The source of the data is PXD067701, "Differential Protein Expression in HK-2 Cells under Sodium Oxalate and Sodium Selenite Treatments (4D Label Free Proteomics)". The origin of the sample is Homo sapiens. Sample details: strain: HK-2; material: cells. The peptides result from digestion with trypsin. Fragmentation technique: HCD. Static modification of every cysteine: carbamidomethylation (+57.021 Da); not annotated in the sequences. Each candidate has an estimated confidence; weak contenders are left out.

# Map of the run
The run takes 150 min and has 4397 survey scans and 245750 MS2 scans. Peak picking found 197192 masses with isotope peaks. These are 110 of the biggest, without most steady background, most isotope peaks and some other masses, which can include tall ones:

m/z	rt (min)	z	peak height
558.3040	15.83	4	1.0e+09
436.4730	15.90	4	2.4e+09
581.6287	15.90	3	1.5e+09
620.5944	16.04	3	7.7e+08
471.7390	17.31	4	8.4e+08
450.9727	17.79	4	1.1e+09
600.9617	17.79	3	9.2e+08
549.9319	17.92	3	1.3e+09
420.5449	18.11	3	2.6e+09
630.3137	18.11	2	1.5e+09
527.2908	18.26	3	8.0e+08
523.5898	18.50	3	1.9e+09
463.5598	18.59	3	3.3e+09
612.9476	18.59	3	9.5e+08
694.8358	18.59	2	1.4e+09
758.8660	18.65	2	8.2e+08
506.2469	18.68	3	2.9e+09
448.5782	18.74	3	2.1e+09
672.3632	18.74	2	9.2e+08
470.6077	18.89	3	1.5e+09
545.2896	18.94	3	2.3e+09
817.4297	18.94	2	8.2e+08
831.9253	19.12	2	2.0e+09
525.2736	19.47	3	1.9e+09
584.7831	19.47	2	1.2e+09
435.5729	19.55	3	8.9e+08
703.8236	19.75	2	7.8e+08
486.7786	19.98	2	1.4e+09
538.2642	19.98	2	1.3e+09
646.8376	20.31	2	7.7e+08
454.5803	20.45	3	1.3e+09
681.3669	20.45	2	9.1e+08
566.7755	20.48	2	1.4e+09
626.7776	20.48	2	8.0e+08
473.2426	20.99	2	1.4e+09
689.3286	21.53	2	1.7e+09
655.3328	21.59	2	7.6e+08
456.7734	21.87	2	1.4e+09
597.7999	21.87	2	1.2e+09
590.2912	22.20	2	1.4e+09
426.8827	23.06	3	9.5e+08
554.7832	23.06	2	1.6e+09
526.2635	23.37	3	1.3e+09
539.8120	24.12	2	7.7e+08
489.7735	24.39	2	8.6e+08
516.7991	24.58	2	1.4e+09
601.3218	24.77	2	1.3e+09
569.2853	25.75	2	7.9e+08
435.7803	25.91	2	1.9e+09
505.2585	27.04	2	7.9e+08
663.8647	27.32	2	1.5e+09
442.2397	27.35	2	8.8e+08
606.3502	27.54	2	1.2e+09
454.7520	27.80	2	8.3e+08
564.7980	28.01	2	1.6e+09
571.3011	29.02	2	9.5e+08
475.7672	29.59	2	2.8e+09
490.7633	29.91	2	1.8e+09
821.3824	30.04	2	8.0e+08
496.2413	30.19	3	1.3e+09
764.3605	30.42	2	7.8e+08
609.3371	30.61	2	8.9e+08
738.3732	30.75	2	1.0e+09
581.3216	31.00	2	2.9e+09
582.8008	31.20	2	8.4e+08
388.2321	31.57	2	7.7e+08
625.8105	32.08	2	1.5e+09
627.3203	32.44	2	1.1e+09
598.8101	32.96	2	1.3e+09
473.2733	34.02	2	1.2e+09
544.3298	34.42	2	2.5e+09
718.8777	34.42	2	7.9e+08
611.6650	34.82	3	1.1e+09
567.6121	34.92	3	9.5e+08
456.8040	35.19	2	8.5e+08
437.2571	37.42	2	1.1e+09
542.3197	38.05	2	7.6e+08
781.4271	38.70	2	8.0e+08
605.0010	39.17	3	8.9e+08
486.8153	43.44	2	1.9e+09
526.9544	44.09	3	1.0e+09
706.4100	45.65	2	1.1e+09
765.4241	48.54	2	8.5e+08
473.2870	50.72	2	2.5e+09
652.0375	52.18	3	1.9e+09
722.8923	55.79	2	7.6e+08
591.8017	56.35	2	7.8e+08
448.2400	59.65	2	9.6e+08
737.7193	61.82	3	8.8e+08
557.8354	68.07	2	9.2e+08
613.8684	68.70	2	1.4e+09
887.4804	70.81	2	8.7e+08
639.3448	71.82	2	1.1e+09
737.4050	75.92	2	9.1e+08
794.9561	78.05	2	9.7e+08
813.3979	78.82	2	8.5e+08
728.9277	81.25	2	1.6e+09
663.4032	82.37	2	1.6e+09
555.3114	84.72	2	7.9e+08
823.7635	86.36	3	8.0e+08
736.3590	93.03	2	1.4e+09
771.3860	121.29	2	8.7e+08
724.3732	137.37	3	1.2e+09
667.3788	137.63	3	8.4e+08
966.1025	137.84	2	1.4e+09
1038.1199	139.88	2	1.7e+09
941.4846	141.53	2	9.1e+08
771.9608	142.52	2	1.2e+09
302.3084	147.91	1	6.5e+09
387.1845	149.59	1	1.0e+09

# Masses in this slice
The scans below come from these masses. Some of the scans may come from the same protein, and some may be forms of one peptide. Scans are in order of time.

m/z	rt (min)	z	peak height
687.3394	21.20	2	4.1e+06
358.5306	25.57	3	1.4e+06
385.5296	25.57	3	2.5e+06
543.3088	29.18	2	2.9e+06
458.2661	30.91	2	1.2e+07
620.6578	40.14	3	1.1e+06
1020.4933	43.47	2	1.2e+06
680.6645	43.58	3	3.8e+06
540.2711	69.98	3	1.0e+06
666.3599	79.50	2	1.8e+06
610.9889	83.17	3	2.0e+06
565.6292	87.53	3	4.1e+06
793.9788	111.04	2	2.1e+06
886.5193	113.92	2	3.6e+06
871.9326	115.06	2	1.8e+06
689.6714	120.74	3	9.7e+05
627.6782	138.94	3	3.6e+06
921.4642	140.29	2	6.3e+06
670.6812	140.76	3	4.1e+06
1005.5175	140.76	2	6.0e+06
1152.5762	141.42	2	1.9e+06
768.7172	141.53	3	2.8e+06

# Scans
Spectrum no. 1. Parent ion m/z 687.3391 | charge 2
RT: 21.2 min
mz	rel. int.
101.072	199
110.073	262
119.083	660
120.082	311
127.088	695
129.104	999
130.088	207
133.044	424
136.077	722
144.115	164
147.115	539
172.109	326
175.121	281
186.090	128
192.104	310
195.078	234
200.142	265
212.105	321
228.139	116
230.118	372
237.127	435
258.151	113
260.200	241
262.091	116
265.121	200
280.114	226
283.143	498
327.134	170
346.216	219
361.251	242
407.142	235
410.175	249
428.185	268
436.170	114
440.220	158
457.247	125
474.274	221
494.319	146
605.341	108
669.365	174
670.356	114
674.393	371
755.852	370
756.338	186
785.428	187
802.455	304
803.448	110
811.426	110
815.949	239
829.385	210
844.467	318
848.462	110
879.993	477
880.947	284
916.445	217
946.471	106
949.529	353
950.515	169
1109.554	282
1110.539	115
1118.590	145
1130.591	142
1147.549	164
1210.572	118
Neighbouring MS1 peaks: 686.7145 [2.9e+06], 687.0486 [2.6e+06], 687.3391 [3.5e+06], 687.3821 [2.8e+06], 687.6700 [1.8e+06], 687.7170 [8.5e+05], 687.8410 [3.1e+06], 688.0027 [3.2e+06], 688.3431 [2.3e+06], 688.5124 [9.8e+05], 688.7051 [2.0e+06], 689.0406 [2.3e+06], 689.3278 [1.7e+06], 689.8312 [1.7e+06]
Candidate: YTCFQSIQAQK
Reliability: secure
Protein: Lys-63-specific deubiquitinase BRCC36 (BRCC3, P46736)
Identified fragments: 101.072 -> immonium Q | 120.082 -> immonium F | 129.104 -> y1-H2O | 130.088 -> y1-NH3 | 133.044 -> immonium C(cam) | 136.077 -> immonium Y | 147.115 -> y1 | 237.127 -> a2 | 258.151 -> y2-NH3 | 265.121 -> b2 | 346.216 -> y3 | 407.142 -> b3-H2O | 436.170 -> internal-CFQ | 457.247 -> y4-NH3 | 474.274 -> y4 | 674.393 -> y6 | 785.428 -> y7-NH3 | 802.455 -> y7 | 949.529 -> y8 | 1109.554 -> y9

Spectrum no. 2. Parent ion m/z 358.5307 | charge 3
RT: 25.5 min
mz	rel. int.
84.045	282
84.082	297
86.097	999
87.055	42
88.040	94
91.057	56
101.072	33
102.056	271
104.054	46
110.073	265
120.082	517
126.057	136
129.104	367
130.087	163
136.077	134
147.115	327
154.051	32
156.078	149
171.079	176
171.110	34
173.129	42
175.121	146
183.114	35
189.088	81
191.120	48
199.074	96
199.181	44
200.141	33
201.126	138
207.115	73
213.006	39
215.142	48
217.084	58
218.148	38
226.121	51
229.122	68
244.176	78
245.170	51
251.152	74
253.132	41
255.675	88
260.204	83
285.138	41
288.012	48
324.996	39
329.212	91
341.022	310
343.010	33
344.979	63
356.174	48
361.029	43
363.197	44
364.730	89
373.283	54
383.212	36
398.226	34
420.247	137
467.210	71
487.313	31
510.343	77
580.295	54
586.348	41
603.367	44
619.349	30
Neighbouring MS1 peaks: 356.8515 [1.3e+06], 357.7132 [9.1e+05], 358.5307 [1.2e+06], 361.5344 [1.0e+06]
Candidate: ESEAFHLIK
Reliability: secure
Protein: Golgin subfamily A member 1 (GOLGA1, Q92805)
Identified fragments: 84.045 -> immonium E-H2O | 84.082 -> immonium K-NH3 | 86.097 -> immonium L/I | 102.056 -> a1 | 110.073 -> immonium H | 120.082 -> immonium F | 129.104 -> y1-H2O | 130.087 -> y1-NH3 | 147.115 -> y1 | 189.088 -> a2 | 199.074 -> b2-H2O | 217.084 -> b2 | 251.152 -> internal-HL | 255.675 -> y4++ | 260.204 -> y2 | 285.138 -> internal-FH | 329.212 -> y5++ | 356.174 -> internal-AFH | 364.730 -> y6++ | 373.283 -> y3 | 420.247 -> y7-H2O++ | 510.343 -> y4

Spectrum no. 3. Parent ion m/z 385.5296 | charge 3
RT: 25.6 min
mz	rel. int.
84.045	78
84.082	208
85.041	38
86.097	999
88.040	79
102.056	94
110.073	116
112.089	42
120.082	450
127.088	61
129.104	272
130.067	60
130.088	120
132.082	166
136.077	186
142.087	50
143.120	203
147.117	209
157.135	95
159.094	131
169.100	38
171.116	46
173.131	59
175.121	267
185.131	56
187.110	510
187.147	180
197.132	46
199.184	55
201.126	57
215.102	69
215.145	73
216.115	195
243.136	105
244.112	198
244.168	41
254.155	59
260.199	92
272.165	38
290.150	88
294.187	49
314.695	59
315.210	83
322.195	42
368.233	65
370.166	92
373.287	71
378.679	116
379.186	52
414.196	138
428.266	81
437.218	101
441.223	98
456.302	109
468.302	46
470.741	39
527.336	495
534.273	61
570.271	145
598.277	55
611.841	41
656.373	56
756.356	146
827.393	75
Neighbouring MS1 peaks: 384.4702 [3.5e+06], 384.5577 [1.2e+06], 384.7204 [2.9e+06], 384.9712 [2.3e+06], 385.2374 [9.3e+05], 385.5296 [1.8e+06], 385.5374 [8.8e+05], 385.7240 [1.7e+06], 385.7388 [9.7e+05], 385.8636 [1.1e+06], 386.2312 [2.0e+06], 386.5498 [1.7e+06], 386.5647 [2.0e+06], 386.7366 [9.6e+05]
Candidate: DVLAWEHER
Reliability: secure
Protein: BOS complex subunit NCLN (NCLN, Q969V3)
Identified fragments: 84.045 -> immonium E-H2O | 86.097 -> immonium L/I | 88.040 -> a1 | 102.056 -> immonium E | 110.073 -> immonium H | 112.089 -> immonium R-NH3 | 159.094 -> immonium W | 175.121 -> y1 | 187.110 -> a2 | 215.102 -> b2 | 370.166 -> y5-NH3++ | 378.679 -> y5++ | 414.196 -> y6++ | 441.223 -> y3 | 470.741 -> y7++ | 570.271 -> y4 | 756.356 -> y5 | 827.393 -> y6

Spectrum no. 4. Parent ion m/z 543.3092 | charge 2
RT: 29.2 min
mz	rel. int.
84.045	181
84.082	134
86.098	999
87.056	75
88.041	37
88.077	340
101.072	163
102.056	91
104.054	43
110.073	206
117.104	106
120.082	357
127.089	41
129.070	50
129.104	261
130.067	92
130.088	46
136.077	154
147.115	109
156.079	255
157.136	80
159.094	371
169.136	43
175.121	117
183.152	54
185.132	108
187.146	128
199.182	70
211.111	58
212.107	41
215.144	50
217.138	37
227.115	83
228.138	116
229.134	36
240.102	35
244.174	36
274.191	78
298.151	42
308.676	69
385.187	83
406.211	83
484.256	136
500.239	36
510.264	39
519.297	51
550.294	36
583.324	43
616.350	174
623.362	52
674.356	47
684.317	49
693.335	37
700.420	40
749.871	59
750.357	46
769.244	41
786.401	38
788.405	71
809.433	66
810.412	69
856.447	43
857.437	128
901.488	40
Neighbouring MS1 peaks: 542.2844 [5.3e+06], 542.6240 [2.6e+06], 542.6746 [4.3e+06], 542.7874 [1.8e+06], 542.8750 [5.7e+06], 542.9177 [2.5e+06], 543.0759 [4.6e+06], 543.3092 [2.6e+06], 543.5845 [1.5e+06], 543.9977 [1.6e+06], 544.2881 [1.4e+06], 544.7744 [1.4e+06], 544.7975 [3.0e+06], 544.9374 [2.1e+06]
Candidate: IALNGVEDVR
Reliability: favoured
Protein: Mitochondrial import inner membrane translocase subunit TIM50 (TIMM50, Q3ZCQ8), if the peptide is right
Identified fragments: 84.045 -> immonium E-H2O | 86.098 -> immonium L/I | 87.056 -> immonium N | 88.041 -> immonium D | 102.056 -> immonium E | 157.136 -> a2 | 175.121 -> y1 | 185.132 -> b2 | 274.191 -> y2 | 674.356 -> y6 | 788.405 -> y7 | 901.488 -> y8

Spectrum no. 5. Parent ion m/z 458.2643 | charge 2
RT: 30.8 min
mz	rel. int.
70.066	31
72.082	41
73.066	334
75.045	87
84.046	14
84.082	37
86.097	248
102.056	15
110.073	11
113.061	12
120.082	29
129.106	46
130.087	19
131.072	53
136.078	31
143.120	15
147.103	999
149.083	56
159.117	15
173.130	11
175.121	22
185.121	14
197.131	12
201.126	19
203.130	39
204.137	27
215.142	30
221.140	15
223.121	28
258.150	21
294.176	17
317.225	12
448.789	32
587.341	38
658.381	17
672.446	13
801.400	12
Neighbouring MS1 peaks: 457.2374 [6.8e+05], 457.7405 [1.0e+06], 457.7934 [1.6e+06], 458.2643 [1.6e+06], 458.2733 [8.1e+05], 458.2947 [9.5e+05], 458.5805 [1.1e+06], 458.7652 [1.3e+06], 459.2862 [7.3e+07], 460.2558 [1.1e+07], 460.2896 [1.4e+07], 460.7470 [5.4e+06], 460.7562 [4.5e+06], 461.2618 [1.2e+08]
Candidate: SGIAPAMLR
Reliability: outside chance
Protein: Kidney mitochondrial carrier protein 1 (SLC25A30, Q5SVS4), if the peptide is right
Identified fragments: 70.066 -> immonium P | 86.097 -> immonium L/I | 175.121 -> y1 | 258.150 -> b3 | 294.176 -> y5++ | 587.341 -> y5 | 658.381 -> y6

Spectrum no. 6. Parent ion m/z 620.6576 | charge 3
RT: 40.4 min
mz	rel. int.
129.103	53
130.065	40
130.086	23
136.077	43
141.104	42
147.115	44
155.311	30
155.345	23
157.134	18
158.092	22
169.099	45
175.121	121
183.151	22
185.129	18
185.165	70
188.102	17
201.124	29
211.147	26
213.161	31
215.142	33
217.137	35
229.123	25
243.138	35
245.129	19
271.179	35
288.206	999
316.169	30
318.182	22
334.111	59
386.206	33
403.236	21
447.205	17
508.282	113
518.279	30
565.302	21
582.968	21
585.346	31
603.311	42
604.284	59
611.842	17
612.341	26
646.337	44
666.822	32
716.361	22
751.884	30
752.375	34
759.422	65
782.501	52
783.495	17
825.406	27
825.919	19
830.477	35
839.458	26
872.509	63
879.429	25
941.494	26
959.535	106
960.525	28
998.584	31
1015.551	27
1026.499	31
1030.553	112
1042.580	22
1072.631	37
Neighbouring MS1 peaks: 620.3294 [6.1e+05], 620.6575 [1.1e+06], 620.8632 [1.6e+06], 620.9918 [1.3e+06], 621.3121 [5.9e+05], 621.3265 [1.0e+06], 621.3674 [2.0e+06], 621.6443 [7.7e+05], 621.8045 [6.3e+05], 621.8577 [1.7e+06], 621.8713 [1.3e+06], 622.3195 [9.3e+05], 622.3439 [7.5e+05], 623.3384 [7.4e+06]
Candidate: IPFAVVGSDHEYQVNGK
Reliability: favoured
Protein: Septin-9 (SEPTIN9, Q9UHD8), if the peptide is right
Identified fragments: 129.103 -> y1-H2O | 130.086 -> y1-NH3 | 136.077 -> immonium Y | 147.115 -> y1 | 183.151 -> a2 | 211.147 -> b2 | 318.182 -> y3 | 666.822 -> y12++ | 716.361 -> y13++ | 751.884 -> y14++ | 825.406 -> y15++

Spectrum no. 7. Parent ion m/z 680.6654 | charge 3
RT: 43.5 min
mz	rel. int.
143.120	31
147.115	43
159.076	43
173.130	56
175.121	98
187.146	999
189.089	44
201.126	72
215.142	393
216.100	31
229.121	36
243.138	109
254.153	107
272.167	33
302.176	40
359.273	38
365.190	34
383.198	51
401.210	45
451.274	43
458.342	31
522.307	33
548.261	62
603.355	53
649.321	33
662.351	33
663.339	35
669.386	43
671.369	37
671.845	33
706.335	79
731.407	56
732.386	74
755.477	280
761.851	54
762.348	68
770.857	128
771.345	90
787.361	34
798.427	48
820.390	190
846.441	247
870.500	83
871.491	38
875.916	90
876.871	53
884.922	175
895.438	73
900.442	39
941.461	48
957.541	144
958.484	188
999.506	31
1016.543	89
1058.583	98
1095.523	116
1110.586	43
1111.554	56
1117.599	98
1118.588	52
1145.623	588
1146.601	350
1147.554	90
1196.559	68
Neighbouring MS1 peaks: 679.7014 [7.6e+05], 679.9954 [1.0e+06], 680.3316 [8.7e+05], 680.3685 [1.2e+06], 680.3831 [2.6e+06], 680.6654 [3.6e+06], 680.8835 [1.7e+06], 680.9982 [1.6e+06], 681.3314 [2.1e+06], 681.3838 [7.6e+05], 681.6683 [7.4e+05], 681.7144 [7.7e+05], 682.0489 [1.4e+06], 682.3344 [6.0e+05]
Candidate: GTIEVENTTHCEFAYLR
Reliability: secure
Protein: Septin-9 (SEPTIN9, Q9UHD8)
Identified fragments: 159.076 -> b2 | 175.121 -> y1 | 254.153 -> b3-H2O | 272.167 -> b3 | 383.198 -> b4-H2O | 401.210 -> b4 | 451.274 -> y3 | 522.307 -> y4 | 548.261 -> y8++ | 649.321 -> y10++ | 669.386 -> y5 | 706.335 -> y11++ | 761.851 -> y12-H2O++ | 762.348 -> y12-NH3++ | 770.857 -> y12++ | 798.427 -> y6 | 820.390 -> y13++ | 875.916 -> y14-H2O++ | 884.922 -> y14++ | 941.461 -> y15++ | 1095.523 -> y8 | 1196.559 -> y9

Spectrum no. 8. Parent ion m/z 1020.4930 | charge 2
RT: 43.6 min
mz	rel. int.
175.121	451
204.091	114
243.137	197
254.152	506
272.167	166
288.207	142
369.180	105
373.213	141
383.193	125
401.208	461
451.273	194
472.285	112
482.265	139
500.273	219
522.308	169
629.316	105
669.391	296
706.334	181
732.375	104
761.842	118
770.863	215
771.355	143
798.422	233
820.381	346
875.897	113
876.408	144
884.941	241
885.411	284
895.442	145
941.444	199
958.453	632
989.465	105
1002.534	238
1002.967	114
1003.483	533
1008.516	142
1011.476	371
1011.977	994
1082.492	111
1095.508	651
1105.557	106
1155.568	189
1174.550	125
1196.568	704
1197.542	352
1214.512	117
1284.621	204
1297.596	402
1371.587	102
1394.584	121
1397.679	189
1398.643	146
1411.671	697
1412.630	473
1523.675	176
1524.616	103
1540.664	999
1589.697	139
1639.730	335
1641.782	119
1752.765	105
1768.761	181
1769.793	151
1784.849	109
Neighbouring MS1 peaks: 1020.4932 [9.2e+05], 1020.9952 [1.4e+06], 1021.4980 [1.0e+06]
The same neutral mass as scan 7, in a different charge state and at about the same time. Recurring here: that scan's y3, y4, y6, y8, y9, y11++, y13++ and y15++.
Candidate: GTIEVENTTHCEFAYLR
Reliability: secure
Protein: Septin-9 (SEPTIN9, Q9UHD8)
Identified fragments: 175.121 -> y1 | 243.137 -> internal-IE | 254.152 -> b3-H2O | 288.207 -> y2 | 373.213 -> a4 | 383.193 -> b4-H2O | 401.208 -> b4 | 451.273 -> y3 | 482.265 -> b5-H2O | 500.273 -> b5 | 522.308 -> y4 | 629.316 -> b6 | 706.334 -> y11++ | 761.842 -> y12-H2O++ | 798.422 -> y6 | 820.381 -> y13++ | 875.897 -> y14-H2O++ | 941.444 -> y15++ | 958.453 -> y7 | 1011.476 -> precursor-H2O++ | 1011.977 -> precursor-NH3++ | 1082.492 -> b10 | 1095.508 -> y8 | 1196.568 -> y9 | 1297.596 -> y10 | 1371.587 -> b12 | 1523.675 -> y12-NH3 | 1540.664 -> y12 | 1589.697 -> b14 | 1639.730 -> y13 | 1752.765 -> b15 | 1768.761 -> y14

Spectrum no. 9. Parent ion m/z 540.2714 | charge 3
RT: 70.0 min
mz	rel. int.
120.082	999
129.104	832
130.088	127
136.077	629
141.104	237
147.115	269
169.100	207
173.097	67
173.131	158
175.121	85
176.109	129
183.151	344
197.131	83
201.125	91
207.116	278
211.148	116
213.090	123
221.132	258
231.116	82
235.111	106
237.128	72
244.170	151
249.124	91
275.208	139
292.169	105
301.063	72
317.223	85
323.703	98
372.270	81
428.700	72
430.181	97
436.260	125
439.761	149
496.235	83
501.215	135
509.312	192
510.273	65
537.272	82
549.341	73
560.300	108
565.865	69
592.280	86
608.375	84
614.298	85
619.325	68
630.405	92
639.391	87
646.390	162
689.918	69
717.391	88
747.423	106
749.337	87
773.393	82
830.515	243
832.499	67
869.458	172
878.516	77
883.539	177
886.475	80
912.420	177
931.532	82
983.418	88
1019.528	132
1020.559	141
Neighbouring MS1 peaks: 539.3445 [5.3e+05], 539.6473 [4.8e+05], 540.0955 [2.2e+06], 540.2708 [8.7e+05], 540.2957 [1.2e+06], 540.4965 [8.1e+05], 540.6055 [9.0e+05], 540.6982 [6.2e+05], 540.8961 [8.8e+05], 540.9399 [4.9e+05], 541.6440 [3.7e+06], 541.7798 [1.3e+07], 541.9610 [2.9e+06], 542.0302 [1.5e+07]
Candidate: EHYALEDDPLAAFK
Reliability: probable
Protein: Mitochondrial import inner membrane translocase subunit TIM50 (TIMM50, Q3ZCQ8)
Identified fragments: 120.082 -> immonium F | 129.104 -> y1-H2O | 130.088 -> y1-NH3 | 136.077 -> immonium Y | 147.115 -> y1 | 323.703 -> y6++ | 430.181 -> b3 | 436.260 -> y4 | 501.215 -> b4 | 549.341 -> y5 | 592.280 -> b10++ | 614.298 -> b5

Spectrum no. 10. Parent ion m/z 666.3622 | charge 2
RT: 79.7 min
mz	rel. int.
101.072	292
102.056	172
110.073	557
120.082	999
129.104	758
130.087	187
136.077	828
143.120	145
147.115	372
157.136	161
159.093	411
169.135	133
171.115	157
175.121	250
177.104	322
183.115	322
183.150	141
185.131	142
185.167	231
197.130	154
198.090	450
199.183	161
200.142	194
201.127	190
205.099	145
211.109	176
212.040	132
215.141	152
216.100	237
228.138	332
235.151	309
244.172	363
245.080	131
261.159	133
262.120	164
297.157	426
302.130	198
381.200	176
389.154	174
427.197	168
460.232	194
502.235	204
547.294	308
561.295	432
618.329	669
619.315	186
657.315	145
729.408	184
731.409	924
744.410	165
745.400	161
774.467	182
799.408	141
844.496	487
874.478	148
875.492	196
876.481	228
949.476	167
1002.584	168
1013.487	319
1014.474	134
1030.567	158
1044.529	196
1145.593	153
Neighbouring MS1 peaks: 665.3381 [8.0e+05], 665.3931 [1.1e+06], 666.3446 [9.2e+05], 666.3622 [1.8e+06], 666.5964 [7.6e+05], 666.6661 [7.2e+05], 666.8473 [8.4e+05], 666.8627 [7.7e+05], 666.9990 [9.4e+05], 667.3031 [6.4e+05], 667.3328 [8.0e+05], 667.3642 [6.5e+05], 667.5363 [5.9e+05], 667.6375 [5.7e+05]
Candidate: VSDWLIASVEGR
Reliability: secure
Protein: BOS complex subunit NCLN (NCLN, Q969V3)
Identified fragments: 102.056 -> immonium E | 159.093 -> immonium W | 175.121 -> y1 | 302.130 -> b3 | 502.235 -> internal-SDWL | 547.294 -> y5 | 618.329 -> y6 | 731.409 -> y7 | 844.496 -> y8 | 1030.567 -> y9 | 1145.593 -> y10

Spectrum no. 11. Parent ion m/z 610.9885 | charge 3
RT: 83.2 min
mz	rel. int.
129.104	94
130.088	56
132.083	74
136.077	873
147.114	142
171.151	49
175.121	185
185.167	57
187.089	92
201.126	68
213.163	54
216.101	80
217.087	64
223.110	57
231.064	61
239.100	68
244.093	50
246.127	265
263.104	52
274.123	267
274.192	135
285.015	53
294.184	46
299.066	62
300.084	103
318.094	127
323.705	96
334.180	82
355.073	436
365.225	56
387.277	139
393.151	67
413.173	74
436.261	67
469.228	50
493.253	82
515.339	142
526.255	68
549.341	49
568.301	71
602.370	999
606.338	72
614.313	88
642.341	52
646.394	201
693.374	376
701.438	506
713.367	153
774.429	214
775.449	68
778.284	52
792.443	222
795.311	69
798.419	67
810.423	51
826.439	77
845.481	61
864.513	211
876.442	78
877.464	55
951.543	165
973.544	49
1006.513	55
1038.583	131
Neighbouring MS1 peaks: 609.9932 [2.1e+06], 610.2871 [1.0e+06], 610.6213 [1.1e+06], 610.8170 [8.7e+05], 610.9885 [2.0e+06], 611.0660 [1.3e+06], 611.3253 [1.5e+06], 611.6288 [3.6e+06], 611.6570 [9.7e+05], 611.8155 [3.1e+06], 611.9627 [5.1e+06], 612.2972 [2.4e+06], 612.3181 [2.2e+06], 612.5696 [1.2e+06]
Compared with scan 9, this peptide measures about 212.15 Da heavier. The peaks in common include that scan's y1, y4, y5 and y6++. Moved by the same mass: scan 9's b3 to 642.341 (b5 here), b4 to 713.367 (b6 here), b5 to 826.439 (b7 here).
Candidate: VLEHYALEDDPLAAFK
Reliability: secure
Protein: Mitochondrial import inner membrane translocase subunit TIM50 (TIMM50, Q3ZCQ8)
Identified fragments: 129.104 -> y1-H2O | 130.088 -> y1-NH3 | 136.077 -> immonium Y | 147.114 -> y1 | 185.167 -> a2 | 213.163 -> b2 | 294.184 -> y2 | 323.705 -> y6++ | 365.225 -> y3 | 436.261 -> y4 | 549.341 -> y5 | 642.341 -> b5 | 646.394 -> y6 | 713.367 -> b6 | 826.439 -> b7 | 876.442 -> y8

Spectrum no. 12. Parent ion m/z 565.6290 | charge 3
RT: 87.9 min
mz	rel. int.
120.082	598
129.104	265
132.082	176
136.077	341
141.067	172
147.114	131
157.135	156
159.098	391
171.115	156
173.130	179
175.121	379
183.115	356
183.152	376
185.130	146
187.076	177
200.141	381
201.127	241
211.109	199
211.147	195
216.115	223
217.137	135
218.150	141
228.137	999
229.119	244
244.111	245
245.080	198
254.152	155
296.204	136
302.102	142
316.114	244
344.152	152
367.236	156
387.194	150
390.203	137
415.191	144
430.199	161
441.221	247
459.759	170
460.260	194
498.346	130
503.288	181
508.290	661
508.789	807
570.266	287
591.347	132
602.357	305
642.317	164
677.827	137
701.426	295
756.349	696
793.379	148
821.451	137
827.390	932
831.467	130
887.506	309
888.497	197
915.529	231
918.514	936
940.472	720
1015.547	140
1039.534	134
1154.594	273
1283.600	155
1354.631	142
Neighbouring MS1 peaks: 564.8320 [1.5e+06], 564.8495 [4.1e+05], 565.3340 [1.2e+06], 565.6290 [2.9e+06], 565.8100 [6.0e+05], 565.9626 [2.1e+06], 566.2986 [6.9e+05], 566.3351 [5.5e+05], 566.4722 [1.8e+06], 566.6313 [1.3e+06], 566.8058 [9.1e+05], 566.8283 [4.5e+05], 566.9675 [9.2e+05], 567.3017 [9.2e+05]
Compared with scan 3, the neutral mass is about 540.30 Da heavier. Shared peaks include scan 3's y1, y3, y4, y5 and y6.
Candidate: INLAEDVLAWEHER
Reliability: secure
Protein: BOS complex subunit NCLN (NCLN, Q969V3)
Identified fragments: 175.121 -> y1 | 200.141 -> a2 | 211.109 -> b2-NH3 | 228.137 -> b2 | 316.114 -> internal-AED | 441.221 -> y3 | 570.266 -> y4 | 642.317 -> y10++ | 677.827 -> y11++ | 756.349 -> y5 | 827.390 -> y6 | 940.472 -> y7 | 1039.534 -> y8 | 1283.600 -> y10 | 1354.631 -> y11

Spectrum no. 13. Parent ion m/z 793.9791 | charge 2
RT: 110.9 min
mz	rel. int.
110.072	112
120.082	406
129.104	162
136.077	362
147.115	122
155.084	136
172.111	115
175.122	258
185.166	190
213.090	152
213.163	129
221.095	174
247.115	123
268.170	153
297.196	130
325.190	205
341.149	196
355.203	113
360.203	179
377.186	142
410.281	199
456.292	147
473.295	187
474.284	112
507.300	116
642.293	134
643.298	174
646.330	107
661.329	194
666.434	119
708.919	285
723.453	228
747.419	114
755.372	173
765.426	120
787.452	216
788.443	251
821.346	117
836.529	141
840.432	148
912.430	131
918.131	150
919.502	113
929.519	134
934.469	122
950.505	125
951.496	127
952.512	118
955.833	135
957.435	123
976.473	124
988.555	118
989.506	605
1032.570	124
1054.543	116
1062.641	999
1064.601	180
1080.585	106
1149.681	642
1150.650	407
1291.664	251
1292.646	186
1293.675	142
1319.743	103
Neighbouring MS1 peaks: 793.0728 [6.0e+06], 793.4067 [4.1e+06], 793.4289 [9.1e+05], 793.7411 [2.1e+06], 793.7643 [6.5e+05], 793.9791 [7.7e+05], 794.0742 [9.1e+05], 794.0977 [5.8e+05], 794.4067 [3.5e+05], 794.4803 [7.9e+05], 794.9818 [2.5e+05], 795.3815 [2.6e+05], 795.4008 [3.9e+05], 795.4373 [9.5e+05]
Candidate: LGPGLSPELGPLPALR
Reliability: secure
Protein: Leucine-rich repeat-containing protein 47 (LRRC47, Q8N1G4)
Identified fragments: 175.122 -> y1 | 268.170 -> b3 | 297.196 -> a4 | 325.190 -> b4 | 355.203 -> internal-PGLS | 456.292 -> y4 | 474.284 -> y9-H2O++ | 507.300 -> b6-H2O | 666.434 -> y6 | 708.919 -> y14++ | 723.453 -> y7 | 836.529 -> y8 | 1062.641 -> y10 | 1149.681 -> y11 | 1319.743 -> y13

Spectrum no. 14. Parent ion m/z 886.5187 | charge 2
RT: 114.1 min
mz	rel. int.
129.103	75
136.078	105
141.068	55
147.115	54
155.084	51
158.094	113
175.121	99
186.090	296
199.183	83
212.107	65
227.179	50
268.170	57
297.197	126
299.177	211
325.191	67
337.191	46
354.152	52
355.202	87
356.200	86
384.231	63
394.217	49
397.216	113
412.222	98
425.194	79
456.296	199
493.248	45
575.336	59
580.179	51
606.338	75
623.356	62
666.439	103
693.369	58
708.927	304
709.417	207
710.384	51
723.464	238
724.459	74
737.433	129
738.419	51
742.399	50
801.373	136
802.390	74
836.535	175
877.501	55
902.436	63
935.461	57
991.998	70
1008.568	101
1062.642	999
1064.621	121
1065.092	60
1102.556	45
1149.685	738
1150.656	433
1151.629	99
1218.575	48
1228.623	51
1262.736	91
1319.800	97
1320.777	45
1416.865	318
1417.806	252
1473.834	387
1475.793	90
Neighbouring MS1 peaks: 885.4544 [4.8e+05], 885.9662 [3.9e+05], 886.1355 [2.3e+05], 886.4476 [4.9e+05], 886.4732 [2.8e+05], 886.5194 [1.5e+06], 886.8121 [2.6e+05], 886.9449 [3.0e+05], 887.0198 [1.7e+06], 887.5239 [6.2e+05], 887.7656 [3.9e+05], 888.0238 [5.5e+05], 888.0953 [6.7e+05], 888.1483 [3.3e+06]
Relative to scan 13, this peptide measures about 185.08 Da heavier. The peaks in common include that scan's y1, y4, y6, y7, y8, y10, y11 and y14++.
Candidate: NALGPGLSPELGPLPALR
Reliability: secure
Protein: Leucine-rich repeat-containing protein 47 (LRRC47, Q8N1G4)
Identified fragments: 155.084 -> internal-GP | 158.094 -> a2 | 175.121 -> y1 | 186.090 -> b2 | 212.107 -> internal-GPG | 268.170 -> internal-LGP | 299.177 -> b3 | 325.191 -> internal-LGPG | 355.202 -> internal-PGLS | 356.200 -> b4 | 397.216 -> internal-PELG | 456.296 -> y4 | 493.248 -> b6-NH3 | 575.336 -> y11++ | 606.338 -> b7-NH3 | 623.356 -> b7 | 666.439 -> y6 | 693.369 -> b8-NH3 | 708.927 -> y14++ | 710.384 -> b8 | 723.464 -> y7 | 737.433 -> y15++ | 836.535 -> y8 | 877.501 -> precursor-H2O++ | 1062.642 -> y10 | 1149.685 -> y11 | 1262.736 -> y12 | 1319.800 -> y13 | 1416.865 -> y14 | 1473.834 -> y15

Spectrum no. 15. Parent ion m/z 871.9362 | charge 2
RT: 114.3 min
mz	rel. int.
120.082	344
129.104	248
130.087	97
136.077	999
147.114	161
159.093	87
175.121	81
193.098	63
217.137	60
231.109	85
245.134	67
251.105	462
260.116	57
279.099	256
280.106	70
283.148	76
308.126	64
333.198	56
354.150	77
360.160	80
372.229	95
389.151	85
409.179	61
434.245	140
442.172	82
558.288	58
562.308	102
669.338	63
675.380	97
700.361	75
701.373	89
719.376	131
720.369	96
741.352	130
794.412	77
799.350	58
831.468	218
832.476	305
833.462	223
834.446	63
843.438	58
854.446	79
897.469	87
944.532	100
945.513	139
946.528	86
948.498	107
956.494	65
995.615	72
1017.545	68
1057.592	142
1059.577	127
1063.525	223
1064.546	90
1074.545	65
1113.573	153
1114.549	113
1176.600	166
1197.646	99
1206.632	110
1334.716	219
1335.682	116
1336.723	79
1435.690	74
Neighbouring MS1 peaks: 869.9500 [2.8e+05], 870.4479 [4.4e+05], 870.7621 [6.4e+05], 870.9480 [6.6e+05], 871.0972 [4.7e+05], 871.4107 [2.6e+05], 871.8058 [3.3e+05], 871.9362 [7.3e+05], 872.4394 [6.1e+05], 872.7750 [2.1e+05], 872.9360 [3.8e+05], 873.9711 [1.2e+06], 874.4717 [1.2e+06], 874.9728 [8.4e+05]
Candidate: SGYTGTLDCLLQTWK
Reliability: secure
Protein: Kidney mitochondrial carrier protein 1 (SLC25A30, Q5SVS4)
Identified fragments: 129.104 -> y1-H2O | 130.087 -> y1-NH3 | 136.077 -> immonium Y | 147.114 -> y1 | 159.093 -> immonium W | 308.126 -> b3 | 333.198 -> y2 | 389.151 -> internal-LDC | 409.179 -> b4 | 434.245 -> y3 | 562.308 -> y4 | 675.380 -> y5 | 948.498 -> y7 | 1063.525 -> y8 | 1176.600 -> y9

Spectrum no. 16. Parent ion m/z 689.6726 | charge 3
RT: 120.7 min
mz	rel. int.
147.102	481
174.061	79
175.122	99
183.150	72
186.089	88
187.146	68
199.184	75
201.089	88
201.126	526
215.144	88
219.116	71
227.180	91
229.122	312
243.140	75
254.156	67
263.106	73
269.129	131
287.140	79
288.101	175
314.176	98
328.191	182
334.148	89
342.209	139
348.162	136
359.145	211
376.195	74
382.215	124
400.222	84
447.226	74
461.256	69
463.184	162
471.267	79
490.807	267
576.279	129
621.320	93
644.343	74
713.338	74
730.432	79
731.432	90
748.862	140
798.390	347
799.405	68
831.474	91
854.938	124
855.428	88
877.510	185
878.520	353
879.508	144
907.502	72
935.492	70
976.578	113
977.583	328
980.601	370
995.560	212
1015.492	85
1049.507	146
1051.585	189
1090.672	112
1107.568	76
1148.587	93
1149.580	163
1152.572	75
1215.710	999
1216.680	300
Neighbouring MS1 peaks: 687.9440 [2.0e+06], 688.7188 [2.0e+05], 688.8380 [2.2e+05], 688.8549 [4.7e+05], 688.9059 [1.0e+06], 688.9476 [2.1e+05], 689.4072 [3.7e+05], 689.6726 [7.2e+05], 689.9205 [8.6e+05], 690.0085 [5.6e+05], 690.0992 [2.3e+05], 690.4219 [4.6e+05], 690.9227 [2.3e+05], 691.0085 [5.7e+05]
Candidate: [+42.0106]-MNAIVALCHFCELHGPR
Reliability: probable
Protein: Folliculin (FLCN, Q8NFG4)
Identified fragments: 174.061 -> b1 | 175.122 -> y1 | 288.101 -> b2 | 359.145 -> b3 | 713.338 -> y11++ | 748.862 -> y12++ | 798.390 -> y13++ | 854.938 -> y14++ | 1015.492 -> y8 | 1152.572 -> y9

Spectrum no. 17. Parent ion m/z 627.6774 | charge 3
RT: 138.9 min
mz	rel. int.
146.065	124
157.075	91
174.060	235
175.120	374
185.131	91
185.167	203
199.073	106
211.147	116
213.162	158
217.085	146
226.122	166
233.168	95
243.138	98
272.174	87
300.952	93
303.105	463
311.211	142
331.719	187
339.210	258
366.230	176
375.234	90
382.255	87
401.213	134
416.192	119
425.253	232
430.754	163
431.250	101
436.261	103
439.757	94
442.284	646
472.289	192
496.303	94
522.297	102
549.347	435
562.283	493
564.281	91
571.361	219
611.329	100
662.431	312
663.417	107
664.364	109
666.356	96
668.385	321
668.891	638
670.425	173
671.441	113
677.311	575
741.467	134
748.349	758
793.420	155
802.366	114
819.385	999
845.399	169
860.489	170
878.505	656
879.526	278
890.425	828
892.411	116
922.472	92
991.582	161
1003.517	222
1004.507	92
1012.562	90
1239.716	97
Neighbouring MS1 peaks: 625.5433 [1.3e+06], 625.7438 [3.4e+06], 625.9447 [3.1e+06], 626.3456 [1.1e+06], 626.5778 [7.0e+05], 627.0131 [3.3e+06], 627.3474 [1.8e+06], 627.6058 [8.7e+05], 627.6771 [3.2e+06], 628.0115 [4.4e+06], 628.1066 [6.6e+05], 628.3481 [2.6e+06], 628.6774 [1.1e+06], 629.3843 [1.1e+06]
Candidate: PGALPLLSELAAADNCLR
Reliability: secure
Protein: Leucine-rich repeat-containing protein 47 (LRRC47, Q8N1G4)
Identified fragments: 175.120 -> y1 | 185.131 -> internal-AL | 199.073 -> internal-SE-H2O | 211.147 -> internal-LP | 217.085 -> internal-SE | 226.122 -> b3 | 243.138 -> internal-EL | 311.211 -> a4 | 339.210 -> b4 | 436.261 -> b5 | 549.347 -> b6 | 562.283 -> y4 | 662.431 -> b7 | 677.311 -> y5 | 748.349 -> y6 | 802.366 -> y7-NH3 | 819.385 -> y7 | 860.489 -> b9-H2O | 878.505 -> b9 | 890.425 -> y8 | 991.582 -> b10 | 1003.517 -> y9

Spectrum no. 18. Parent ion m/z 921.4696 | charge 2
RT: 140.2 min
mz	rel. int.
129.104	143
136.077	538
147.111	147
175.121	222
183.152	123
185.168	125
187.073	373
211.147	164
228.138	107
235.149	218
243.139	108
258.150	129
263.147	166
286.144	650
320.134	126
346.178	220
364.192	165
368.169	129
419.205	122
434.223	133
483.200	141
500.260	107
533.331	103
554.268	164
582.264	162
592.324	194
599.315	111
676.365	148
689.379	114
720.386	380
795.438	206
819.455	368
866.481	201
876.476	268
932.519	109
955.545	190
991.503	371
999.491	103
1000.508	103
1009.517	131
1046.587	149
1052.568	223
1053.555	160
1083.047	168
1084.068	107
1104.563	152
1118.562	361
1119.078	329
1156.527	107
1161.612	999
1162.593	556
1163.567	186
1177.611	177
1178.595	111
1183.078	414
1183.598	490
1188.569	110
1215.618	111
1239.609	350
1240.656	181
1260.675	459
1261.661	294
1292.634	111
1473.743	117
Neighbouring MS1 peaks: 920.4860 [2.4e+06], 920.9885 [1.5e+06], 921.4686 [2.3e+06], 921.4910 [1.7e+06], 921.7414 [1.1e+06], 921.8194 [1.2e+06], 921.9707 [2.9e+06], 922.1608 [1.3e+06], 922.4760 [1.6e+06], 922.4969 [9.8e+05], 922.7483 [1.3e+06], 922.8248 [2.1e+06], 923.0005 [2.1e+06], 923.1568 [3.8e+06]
Candidate: VDFGYVGIDSILEQMR
Reliability: probable
Protein: Septin-9 (SEPTIN9, Q9UHD8)
Identified fragments: 136.077 -> immonium Y | 175.121 -> y1 | 286.144 -> internal-GID | 368.169 -> internal-FGY | 419.205 -> b4 | 434.223 -> y3 | 554.268 -> a5 | 582.264 -> b5 | 676.365 -> y5 | 876.476 -> y7 | 991.503 -> y8 | 1161.612 -> y10 | 1260.675 -> y11 | 1261.661 -> b12-H2O

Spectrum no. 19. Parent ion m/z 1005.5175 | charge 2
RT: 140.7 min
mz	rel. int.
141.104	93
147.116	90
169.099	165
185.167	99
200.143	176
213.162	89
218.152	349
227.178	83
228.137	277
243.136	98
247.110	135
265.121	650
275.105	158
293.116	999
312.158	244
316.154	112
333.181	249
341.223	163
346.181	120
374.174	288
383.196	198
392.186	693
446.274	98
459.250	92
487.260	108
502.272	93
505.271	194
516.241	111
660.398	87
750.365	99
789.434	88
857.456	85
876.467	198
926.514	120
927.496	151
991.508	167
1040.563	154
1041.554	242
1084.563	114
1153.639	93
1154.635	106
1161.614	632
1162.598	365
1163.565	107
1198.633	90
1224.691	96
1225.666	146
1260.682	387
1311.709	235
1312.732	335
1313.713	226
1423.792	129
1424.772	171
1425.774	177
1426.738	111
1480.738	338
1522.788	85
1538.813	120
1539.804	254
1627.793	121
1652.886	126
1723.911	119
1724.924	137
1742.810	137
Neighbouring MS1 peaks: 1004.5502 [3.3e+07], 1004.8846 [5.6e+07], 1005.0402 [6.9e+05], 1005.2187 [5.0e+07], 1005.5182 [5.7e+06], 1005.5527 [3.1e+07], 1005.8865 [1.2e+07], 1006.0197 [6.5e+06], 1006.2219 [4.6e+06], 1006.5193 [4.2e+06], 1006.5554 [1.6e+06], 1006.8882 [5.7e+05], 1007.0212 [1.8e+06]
Against scan 18, the neutral mass is about 168.10 Da heavier. Recurring here: that scan's y7, y8, y10 and y11. Moved by the same mass: that scan's b5 to 750.365 (b7 here).
Candidate: APVDFGYVGIDSILEQMR
Reliability: probable
Protein: Septin-9 (SEPTIN9, Q9UHD8)
Identified fragments: 141.104 -> a2 | 169.099 -> b2 | 383.196 -> b4 | 750.365 -> b7 | 789.434 -> y6 | 876.467 -> y7 | 991.508 -> y8 | 1161.614 -> y10 | 1260.682 -> y11 | 1480.738 -> y13 | 1627.793 -> y14 | 1742.810 -> y15

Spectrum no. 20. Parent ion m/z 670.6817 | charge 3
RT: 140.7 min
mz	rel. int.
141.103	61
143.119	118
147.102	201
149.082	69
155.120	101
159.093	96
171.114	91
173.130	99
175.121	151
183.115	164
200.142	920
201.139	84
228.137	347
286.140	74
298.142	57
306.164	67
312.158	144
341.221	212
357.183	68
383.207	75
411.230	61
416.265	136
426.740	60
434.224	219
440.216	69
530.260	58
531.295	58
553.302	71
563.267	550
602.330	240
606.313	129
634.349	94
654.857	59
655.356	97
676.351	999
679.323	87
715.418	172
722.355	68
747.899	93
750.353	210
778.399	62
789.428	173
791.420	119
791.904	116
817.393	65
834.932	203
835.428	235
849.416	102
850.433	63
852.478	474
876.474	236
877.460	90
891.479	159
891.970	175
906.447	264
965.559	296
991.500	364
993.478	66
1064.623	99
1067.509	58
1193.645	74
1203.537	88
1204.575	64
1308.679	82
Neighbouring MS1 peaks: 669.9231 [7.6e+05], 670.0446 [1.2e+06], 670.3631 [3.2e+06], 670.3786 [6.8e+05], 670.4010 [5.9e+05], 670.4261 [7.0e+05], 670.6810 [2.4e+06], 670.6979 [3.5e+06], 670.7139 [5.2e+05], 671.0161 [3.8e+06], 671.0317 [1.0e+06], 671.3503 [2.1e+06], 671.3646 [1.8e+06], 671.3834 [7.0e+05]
The same neutral mass as scan 19, at another charge and at about the same time. Recurring here: scan 19's b7, y6, y7 and y8.
Candidate: APVDFGYVGIDSILEQMR
Reliability: secure
Protein: Septin-9 (SEPTIN9, Q9UHD8)
Identified fragments: 141.103 -> a2 | 175.121 -> y1 | 306.164 -> y2 | 312.158 -> internal-PVD | 434.224 -> y3 | 530.260 -> b5 | 563.267 -> y4 | 676.351 -> y5 | 722.355 -> a7 | 750.353 -> b7 | 789.428 -> y6 | 849.416 -> b8 | 876.474 -> y7 | 906.447 -> b9 | 991.500 -> y8

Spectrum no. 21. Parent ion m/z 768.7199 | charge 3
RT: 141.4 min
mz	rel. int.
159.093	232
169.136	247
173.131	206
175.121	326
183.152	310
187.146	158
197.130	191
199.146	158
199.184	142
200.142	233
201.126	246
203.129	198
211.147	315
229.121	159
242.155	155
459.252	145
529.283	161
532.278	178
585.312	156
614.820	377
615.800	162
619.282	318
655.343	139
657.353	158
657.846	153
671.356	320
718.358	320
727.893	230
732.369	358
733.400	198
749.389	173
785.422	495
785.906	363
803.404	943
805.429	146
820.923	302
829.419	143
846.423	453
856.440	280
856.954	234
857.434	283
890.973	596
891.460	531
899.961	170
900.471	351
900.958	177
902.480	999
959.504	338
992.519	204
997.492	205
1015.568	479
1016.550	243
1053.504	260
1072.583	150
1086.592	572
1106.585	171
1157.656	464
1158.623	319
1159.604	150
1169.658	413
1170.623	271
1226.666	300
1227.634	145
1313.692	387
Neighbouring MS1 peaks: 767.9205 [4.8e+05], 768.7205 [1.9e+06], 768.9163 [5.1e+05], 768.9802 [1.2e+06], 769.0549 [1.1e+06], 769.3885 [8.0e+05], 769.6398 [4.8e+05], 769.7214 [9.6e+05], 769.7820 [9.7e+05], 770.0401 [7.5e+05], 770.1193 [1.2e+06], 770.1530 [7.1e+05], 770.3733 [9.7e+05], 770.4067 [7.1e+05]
Candidate: NLCSQMSAVSGPLLQWLEDR
Reliability: secure
Protein: Lys-63-specific deubiquitinase BRCC36 (BRCC3, P46736)
Identified fragments: 159.093 -> immonium W | 175.121 -> y1 | 200.142 -> a2 | 532.278 -> y4 | 657.353 -> y11++ | 718.358 -> y5 | 733.400 -> y13-H2O++ | 846.423 -> y6 | 959.504 -> y7 | 1072.583 -> y8 | 1226.666 -> y10 | 1313.692 -> y11

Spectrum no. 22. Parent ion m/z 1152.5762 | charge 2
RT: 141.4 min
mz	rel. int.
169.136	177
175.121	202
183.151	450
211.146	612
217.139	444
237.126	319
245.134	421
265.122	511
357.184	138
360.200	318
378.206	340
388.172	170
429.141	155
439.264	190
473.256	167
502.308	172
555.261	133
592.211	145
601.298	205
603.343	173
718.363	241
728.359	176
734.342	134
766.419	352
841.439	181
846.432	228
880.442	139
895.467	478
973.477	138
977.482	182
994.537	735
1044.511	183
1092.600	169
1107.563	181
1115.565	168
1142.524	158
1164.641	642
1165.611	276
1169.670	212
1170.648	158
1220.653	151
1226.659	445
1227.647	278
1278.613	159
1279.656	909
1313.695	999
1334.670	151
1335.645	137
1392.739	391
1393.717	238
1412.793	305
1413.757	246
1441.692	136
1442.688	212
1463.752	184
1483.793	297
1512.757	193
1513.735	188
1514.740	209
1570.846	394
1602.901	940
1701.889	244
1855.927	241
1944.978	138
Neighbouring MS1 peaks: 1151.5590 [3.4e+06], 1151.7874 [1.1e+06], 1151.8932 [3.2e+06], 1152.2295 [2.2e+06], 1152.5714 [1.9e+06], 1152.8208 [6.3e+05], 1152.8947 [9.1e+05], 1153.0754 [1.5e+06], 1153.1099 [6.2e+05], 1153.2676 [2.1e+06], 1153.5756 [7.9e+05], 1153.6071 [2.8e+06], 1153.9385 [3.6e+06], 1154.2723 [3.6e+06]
The same neutral mass as scan 21, at another charge and at about the same time. Recurring here: scan 21's y1, y5, y6, y10 and y11.
Candidate: NLCSQMSAVSGPLLQWLEDR
Reliability: probable
Protein: Lys-63-specific deubiquitinase BRCC36 (BRCC3, P46736)
Identified fragments: 175.121 -> y1 | 388.172 -> b3 | 718.363 -> y5 | 846.432 -> y6 | 1226.659 -> y10 | 1313.695 -> y11 | 1412.793 -> y12 | 1441.692 -> b14-NH3 | 1442.688 -> b14-NH3 M+1 | 1483.793 -> y13 | 1570.846 -> y14 | 1701.889 -> y15

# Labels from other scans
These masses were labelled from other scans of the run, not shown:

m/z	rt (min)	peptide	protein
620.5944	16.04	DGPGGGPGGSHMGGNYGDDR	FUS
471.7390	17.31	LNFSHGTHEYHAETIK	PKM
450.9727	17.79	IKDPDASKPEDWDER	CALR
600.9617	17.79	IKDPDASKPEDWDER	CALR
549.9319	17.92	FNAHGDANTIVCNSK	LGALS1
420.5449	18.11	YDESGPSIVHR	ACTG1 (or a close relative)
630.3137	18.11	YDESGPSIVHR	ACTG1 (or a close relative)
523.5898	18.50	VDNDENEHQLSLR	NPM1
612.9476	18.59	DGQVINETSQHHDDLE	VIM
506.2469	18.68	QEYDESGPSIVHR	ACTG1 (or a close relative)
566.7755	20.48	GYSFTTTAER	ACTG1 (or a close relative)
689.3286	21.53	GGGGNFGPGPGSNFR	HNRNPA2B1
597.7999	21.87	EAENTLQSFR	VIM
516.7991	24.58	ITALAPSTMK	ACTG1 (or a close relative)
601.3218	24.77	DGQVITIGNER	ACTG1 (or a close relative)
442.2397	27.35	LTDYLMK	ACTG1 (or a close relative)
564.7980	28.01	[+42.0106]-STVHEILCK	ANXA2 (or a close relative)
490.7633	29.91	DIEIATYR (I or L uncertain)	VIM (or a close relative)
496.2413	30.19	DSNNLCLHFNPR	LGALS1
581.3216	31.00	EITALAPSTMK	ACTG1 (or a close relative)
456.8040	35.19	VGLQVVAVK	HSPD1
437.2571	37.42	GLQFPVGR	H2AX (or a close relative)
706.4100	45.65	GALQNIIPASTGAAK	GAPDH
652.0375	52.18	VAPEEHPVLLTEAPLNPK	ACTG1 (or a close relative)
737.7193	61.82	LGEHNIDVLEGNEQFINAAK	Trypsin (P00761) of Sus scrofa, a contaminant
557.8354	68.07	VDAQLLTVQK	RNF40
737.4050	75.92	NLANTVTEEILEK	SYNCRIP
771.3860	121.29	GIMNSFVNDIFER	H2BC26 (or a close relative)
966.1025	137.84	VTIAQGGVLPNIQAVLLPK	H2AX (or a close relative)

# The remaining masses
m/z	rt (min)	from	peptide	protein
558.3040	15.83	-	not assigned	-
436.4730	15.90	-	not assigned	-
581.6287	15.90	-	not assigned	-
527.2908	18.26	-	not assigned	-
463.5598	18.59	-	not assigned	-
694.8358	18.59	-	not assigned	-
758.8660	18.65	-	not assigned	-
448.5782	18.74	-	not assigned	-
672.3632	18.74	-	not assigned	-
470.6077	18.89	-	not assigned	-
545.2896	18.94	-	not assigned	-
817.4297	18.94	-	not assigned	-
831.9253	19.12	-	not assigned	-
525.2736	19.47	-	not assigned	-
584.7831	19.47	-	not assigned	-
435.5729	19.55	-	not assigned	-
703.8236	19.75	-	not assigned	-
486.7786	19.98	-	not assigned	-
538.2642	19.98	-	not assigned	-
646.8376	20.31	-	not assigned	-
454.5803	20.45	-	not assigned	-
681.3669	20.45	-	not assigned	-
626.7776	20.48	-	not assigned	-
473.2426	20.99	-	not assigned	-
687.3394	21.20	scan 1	YTCFQSIQAQK	BRCC3
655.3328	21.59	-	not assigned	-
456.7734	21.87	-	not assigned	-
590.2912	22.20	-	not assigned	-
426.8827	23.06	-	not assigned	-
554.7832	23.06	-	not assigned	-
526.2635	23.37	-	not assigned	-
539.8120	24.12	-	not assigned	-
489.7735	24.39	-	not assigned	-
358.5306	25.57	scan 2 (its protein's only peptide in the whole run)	ESEAFHLIK	GOLGA1 (rests on one peptide)
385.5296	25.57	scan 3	DVLAWEHER	NCLN
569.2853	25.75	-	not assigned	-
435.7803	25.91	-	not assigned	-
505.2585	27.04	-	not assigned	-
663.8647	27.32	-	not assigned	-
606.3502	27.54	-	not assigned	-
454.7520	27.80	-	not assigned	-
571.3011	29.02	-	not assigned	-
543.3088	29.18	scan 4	IALNGVEDVR (uncertain)	TIMM50, if the peptide is right
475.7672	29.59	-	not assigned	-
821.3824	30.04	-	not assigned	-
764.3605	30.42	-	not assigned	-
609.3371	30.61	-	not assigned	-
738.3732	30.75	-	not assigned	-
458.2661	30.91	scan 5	SGIAPAMLR (only a guess)	SLC25A30, if the peptide is right
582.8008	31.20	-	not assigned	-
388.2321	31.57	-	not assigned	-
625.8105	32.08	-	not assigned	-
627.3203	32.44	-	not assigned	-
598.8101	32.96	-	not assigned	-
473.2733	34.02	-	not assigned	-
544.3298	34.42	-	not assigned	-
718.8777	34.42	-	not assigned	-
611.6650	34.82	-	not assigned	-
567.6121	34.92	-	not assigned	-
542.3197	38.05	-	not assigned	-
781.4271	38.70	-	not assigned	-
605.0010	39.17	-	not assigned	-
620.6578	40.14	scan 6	IPFAVVGSDHEYQVNGK (uncertain)	SEPTIN9, if the peptide is right
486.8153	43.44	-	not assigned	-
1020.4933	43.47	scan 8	GTIEVENTTHCEFAYLR	SEPTIN9
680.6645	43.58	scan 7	GTIEVENTTHCEFAYLR	SEPTIN9
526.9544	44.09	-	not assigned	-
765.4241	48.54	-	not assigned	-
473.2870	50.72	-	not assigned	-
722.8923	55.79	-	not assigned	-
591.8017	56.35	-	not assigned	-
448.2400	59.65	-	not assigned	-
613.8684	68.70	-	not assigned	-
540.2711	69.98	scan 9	EHYALEDDPLAAFK	TIMM50
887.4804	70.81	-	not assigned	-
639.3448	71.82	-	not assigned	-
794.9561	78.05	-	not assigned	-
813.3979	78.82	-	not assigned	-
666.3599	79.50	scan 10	VSDWLIASVEGR	NCLN
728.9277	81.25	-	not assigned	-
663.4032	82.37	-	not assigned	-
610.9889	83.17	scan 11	VLEHYALEDDPLAAFK	TIMM50
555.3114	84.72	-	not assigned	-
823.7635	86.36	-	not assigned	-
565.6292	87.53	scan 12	INLAEDVLAWEHER	NCLN
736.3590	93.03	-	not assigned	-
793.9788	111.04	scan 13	LGPGLSPELGPLPALR	LRRC47
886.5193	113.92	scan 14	NALGPGLSPELGPLPALR	LRRC47
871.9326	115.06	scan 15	SGYTGTLDCLLQTWK	SLC25A30
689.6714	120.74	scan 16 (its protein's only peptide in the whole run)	[+42.0106]-MNAIVALCHFCELHGPR	FLCN (rests on one peptide)
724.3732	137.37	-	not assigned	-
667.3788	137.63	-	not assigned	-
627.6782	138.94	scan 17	PGALPLLSELAAADNCLR	LRRC47
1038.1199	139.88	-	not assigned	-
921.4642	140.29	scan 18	VDFGYVGIDSILEQMR	SEPTIN9
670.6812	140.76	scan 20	APVDFGYVGIDSILEQMR	SEPTIN9
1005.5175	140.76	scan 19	APVDFGYVGIDSILEQMR	SEPTIN9
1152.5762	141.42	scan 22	NLCSQMSAVSGPLLQWLEDR	BRCC3
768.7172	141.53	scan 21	NLCSQMSAVSGPLLQWLEDR	BRCC3
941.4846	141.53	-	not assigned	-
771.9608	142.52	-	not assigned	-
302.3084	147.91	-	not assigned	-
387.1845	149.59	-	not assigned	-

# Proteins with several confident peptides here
- Scans 1, 21 and 22: 2 peptides of Lys-63-specific deubiquitinase BRCC36 (BRCC3, P46736). These scans cover residues 170-180 and 271-290 of its 316 residues.
- Scans 3, 10 and 12: 3 peptides of BOS complex subunit NCLN (NCLN, Q969V3). These scans cover residues 196-207 and 361-374 of its 563 residues.
- Scans 7, 8, 18, 19 and 20: 3 peptides of Septin-9 (SEPTIN9, Q9UHD8). These scans cover residues 272-289 and 521-537 of its 586 residues. Scan 6 may belong here too.
- Scans 9 and 11: 2 peptides of Mitochondrial import inner membrane translocase subunit TIM50 (TIMM50, Q3ZCQ8). These scans cover residues 297-312 of its 353 residues. Scan 4 may belong here too.
- Scans 13, 14 and 17: 3 peptides of Leucine-rich repeat-containing protein 47 (LRRC47, Q8N1G4). These scans cover residues 85-102 and 175-192 of its 583 residues.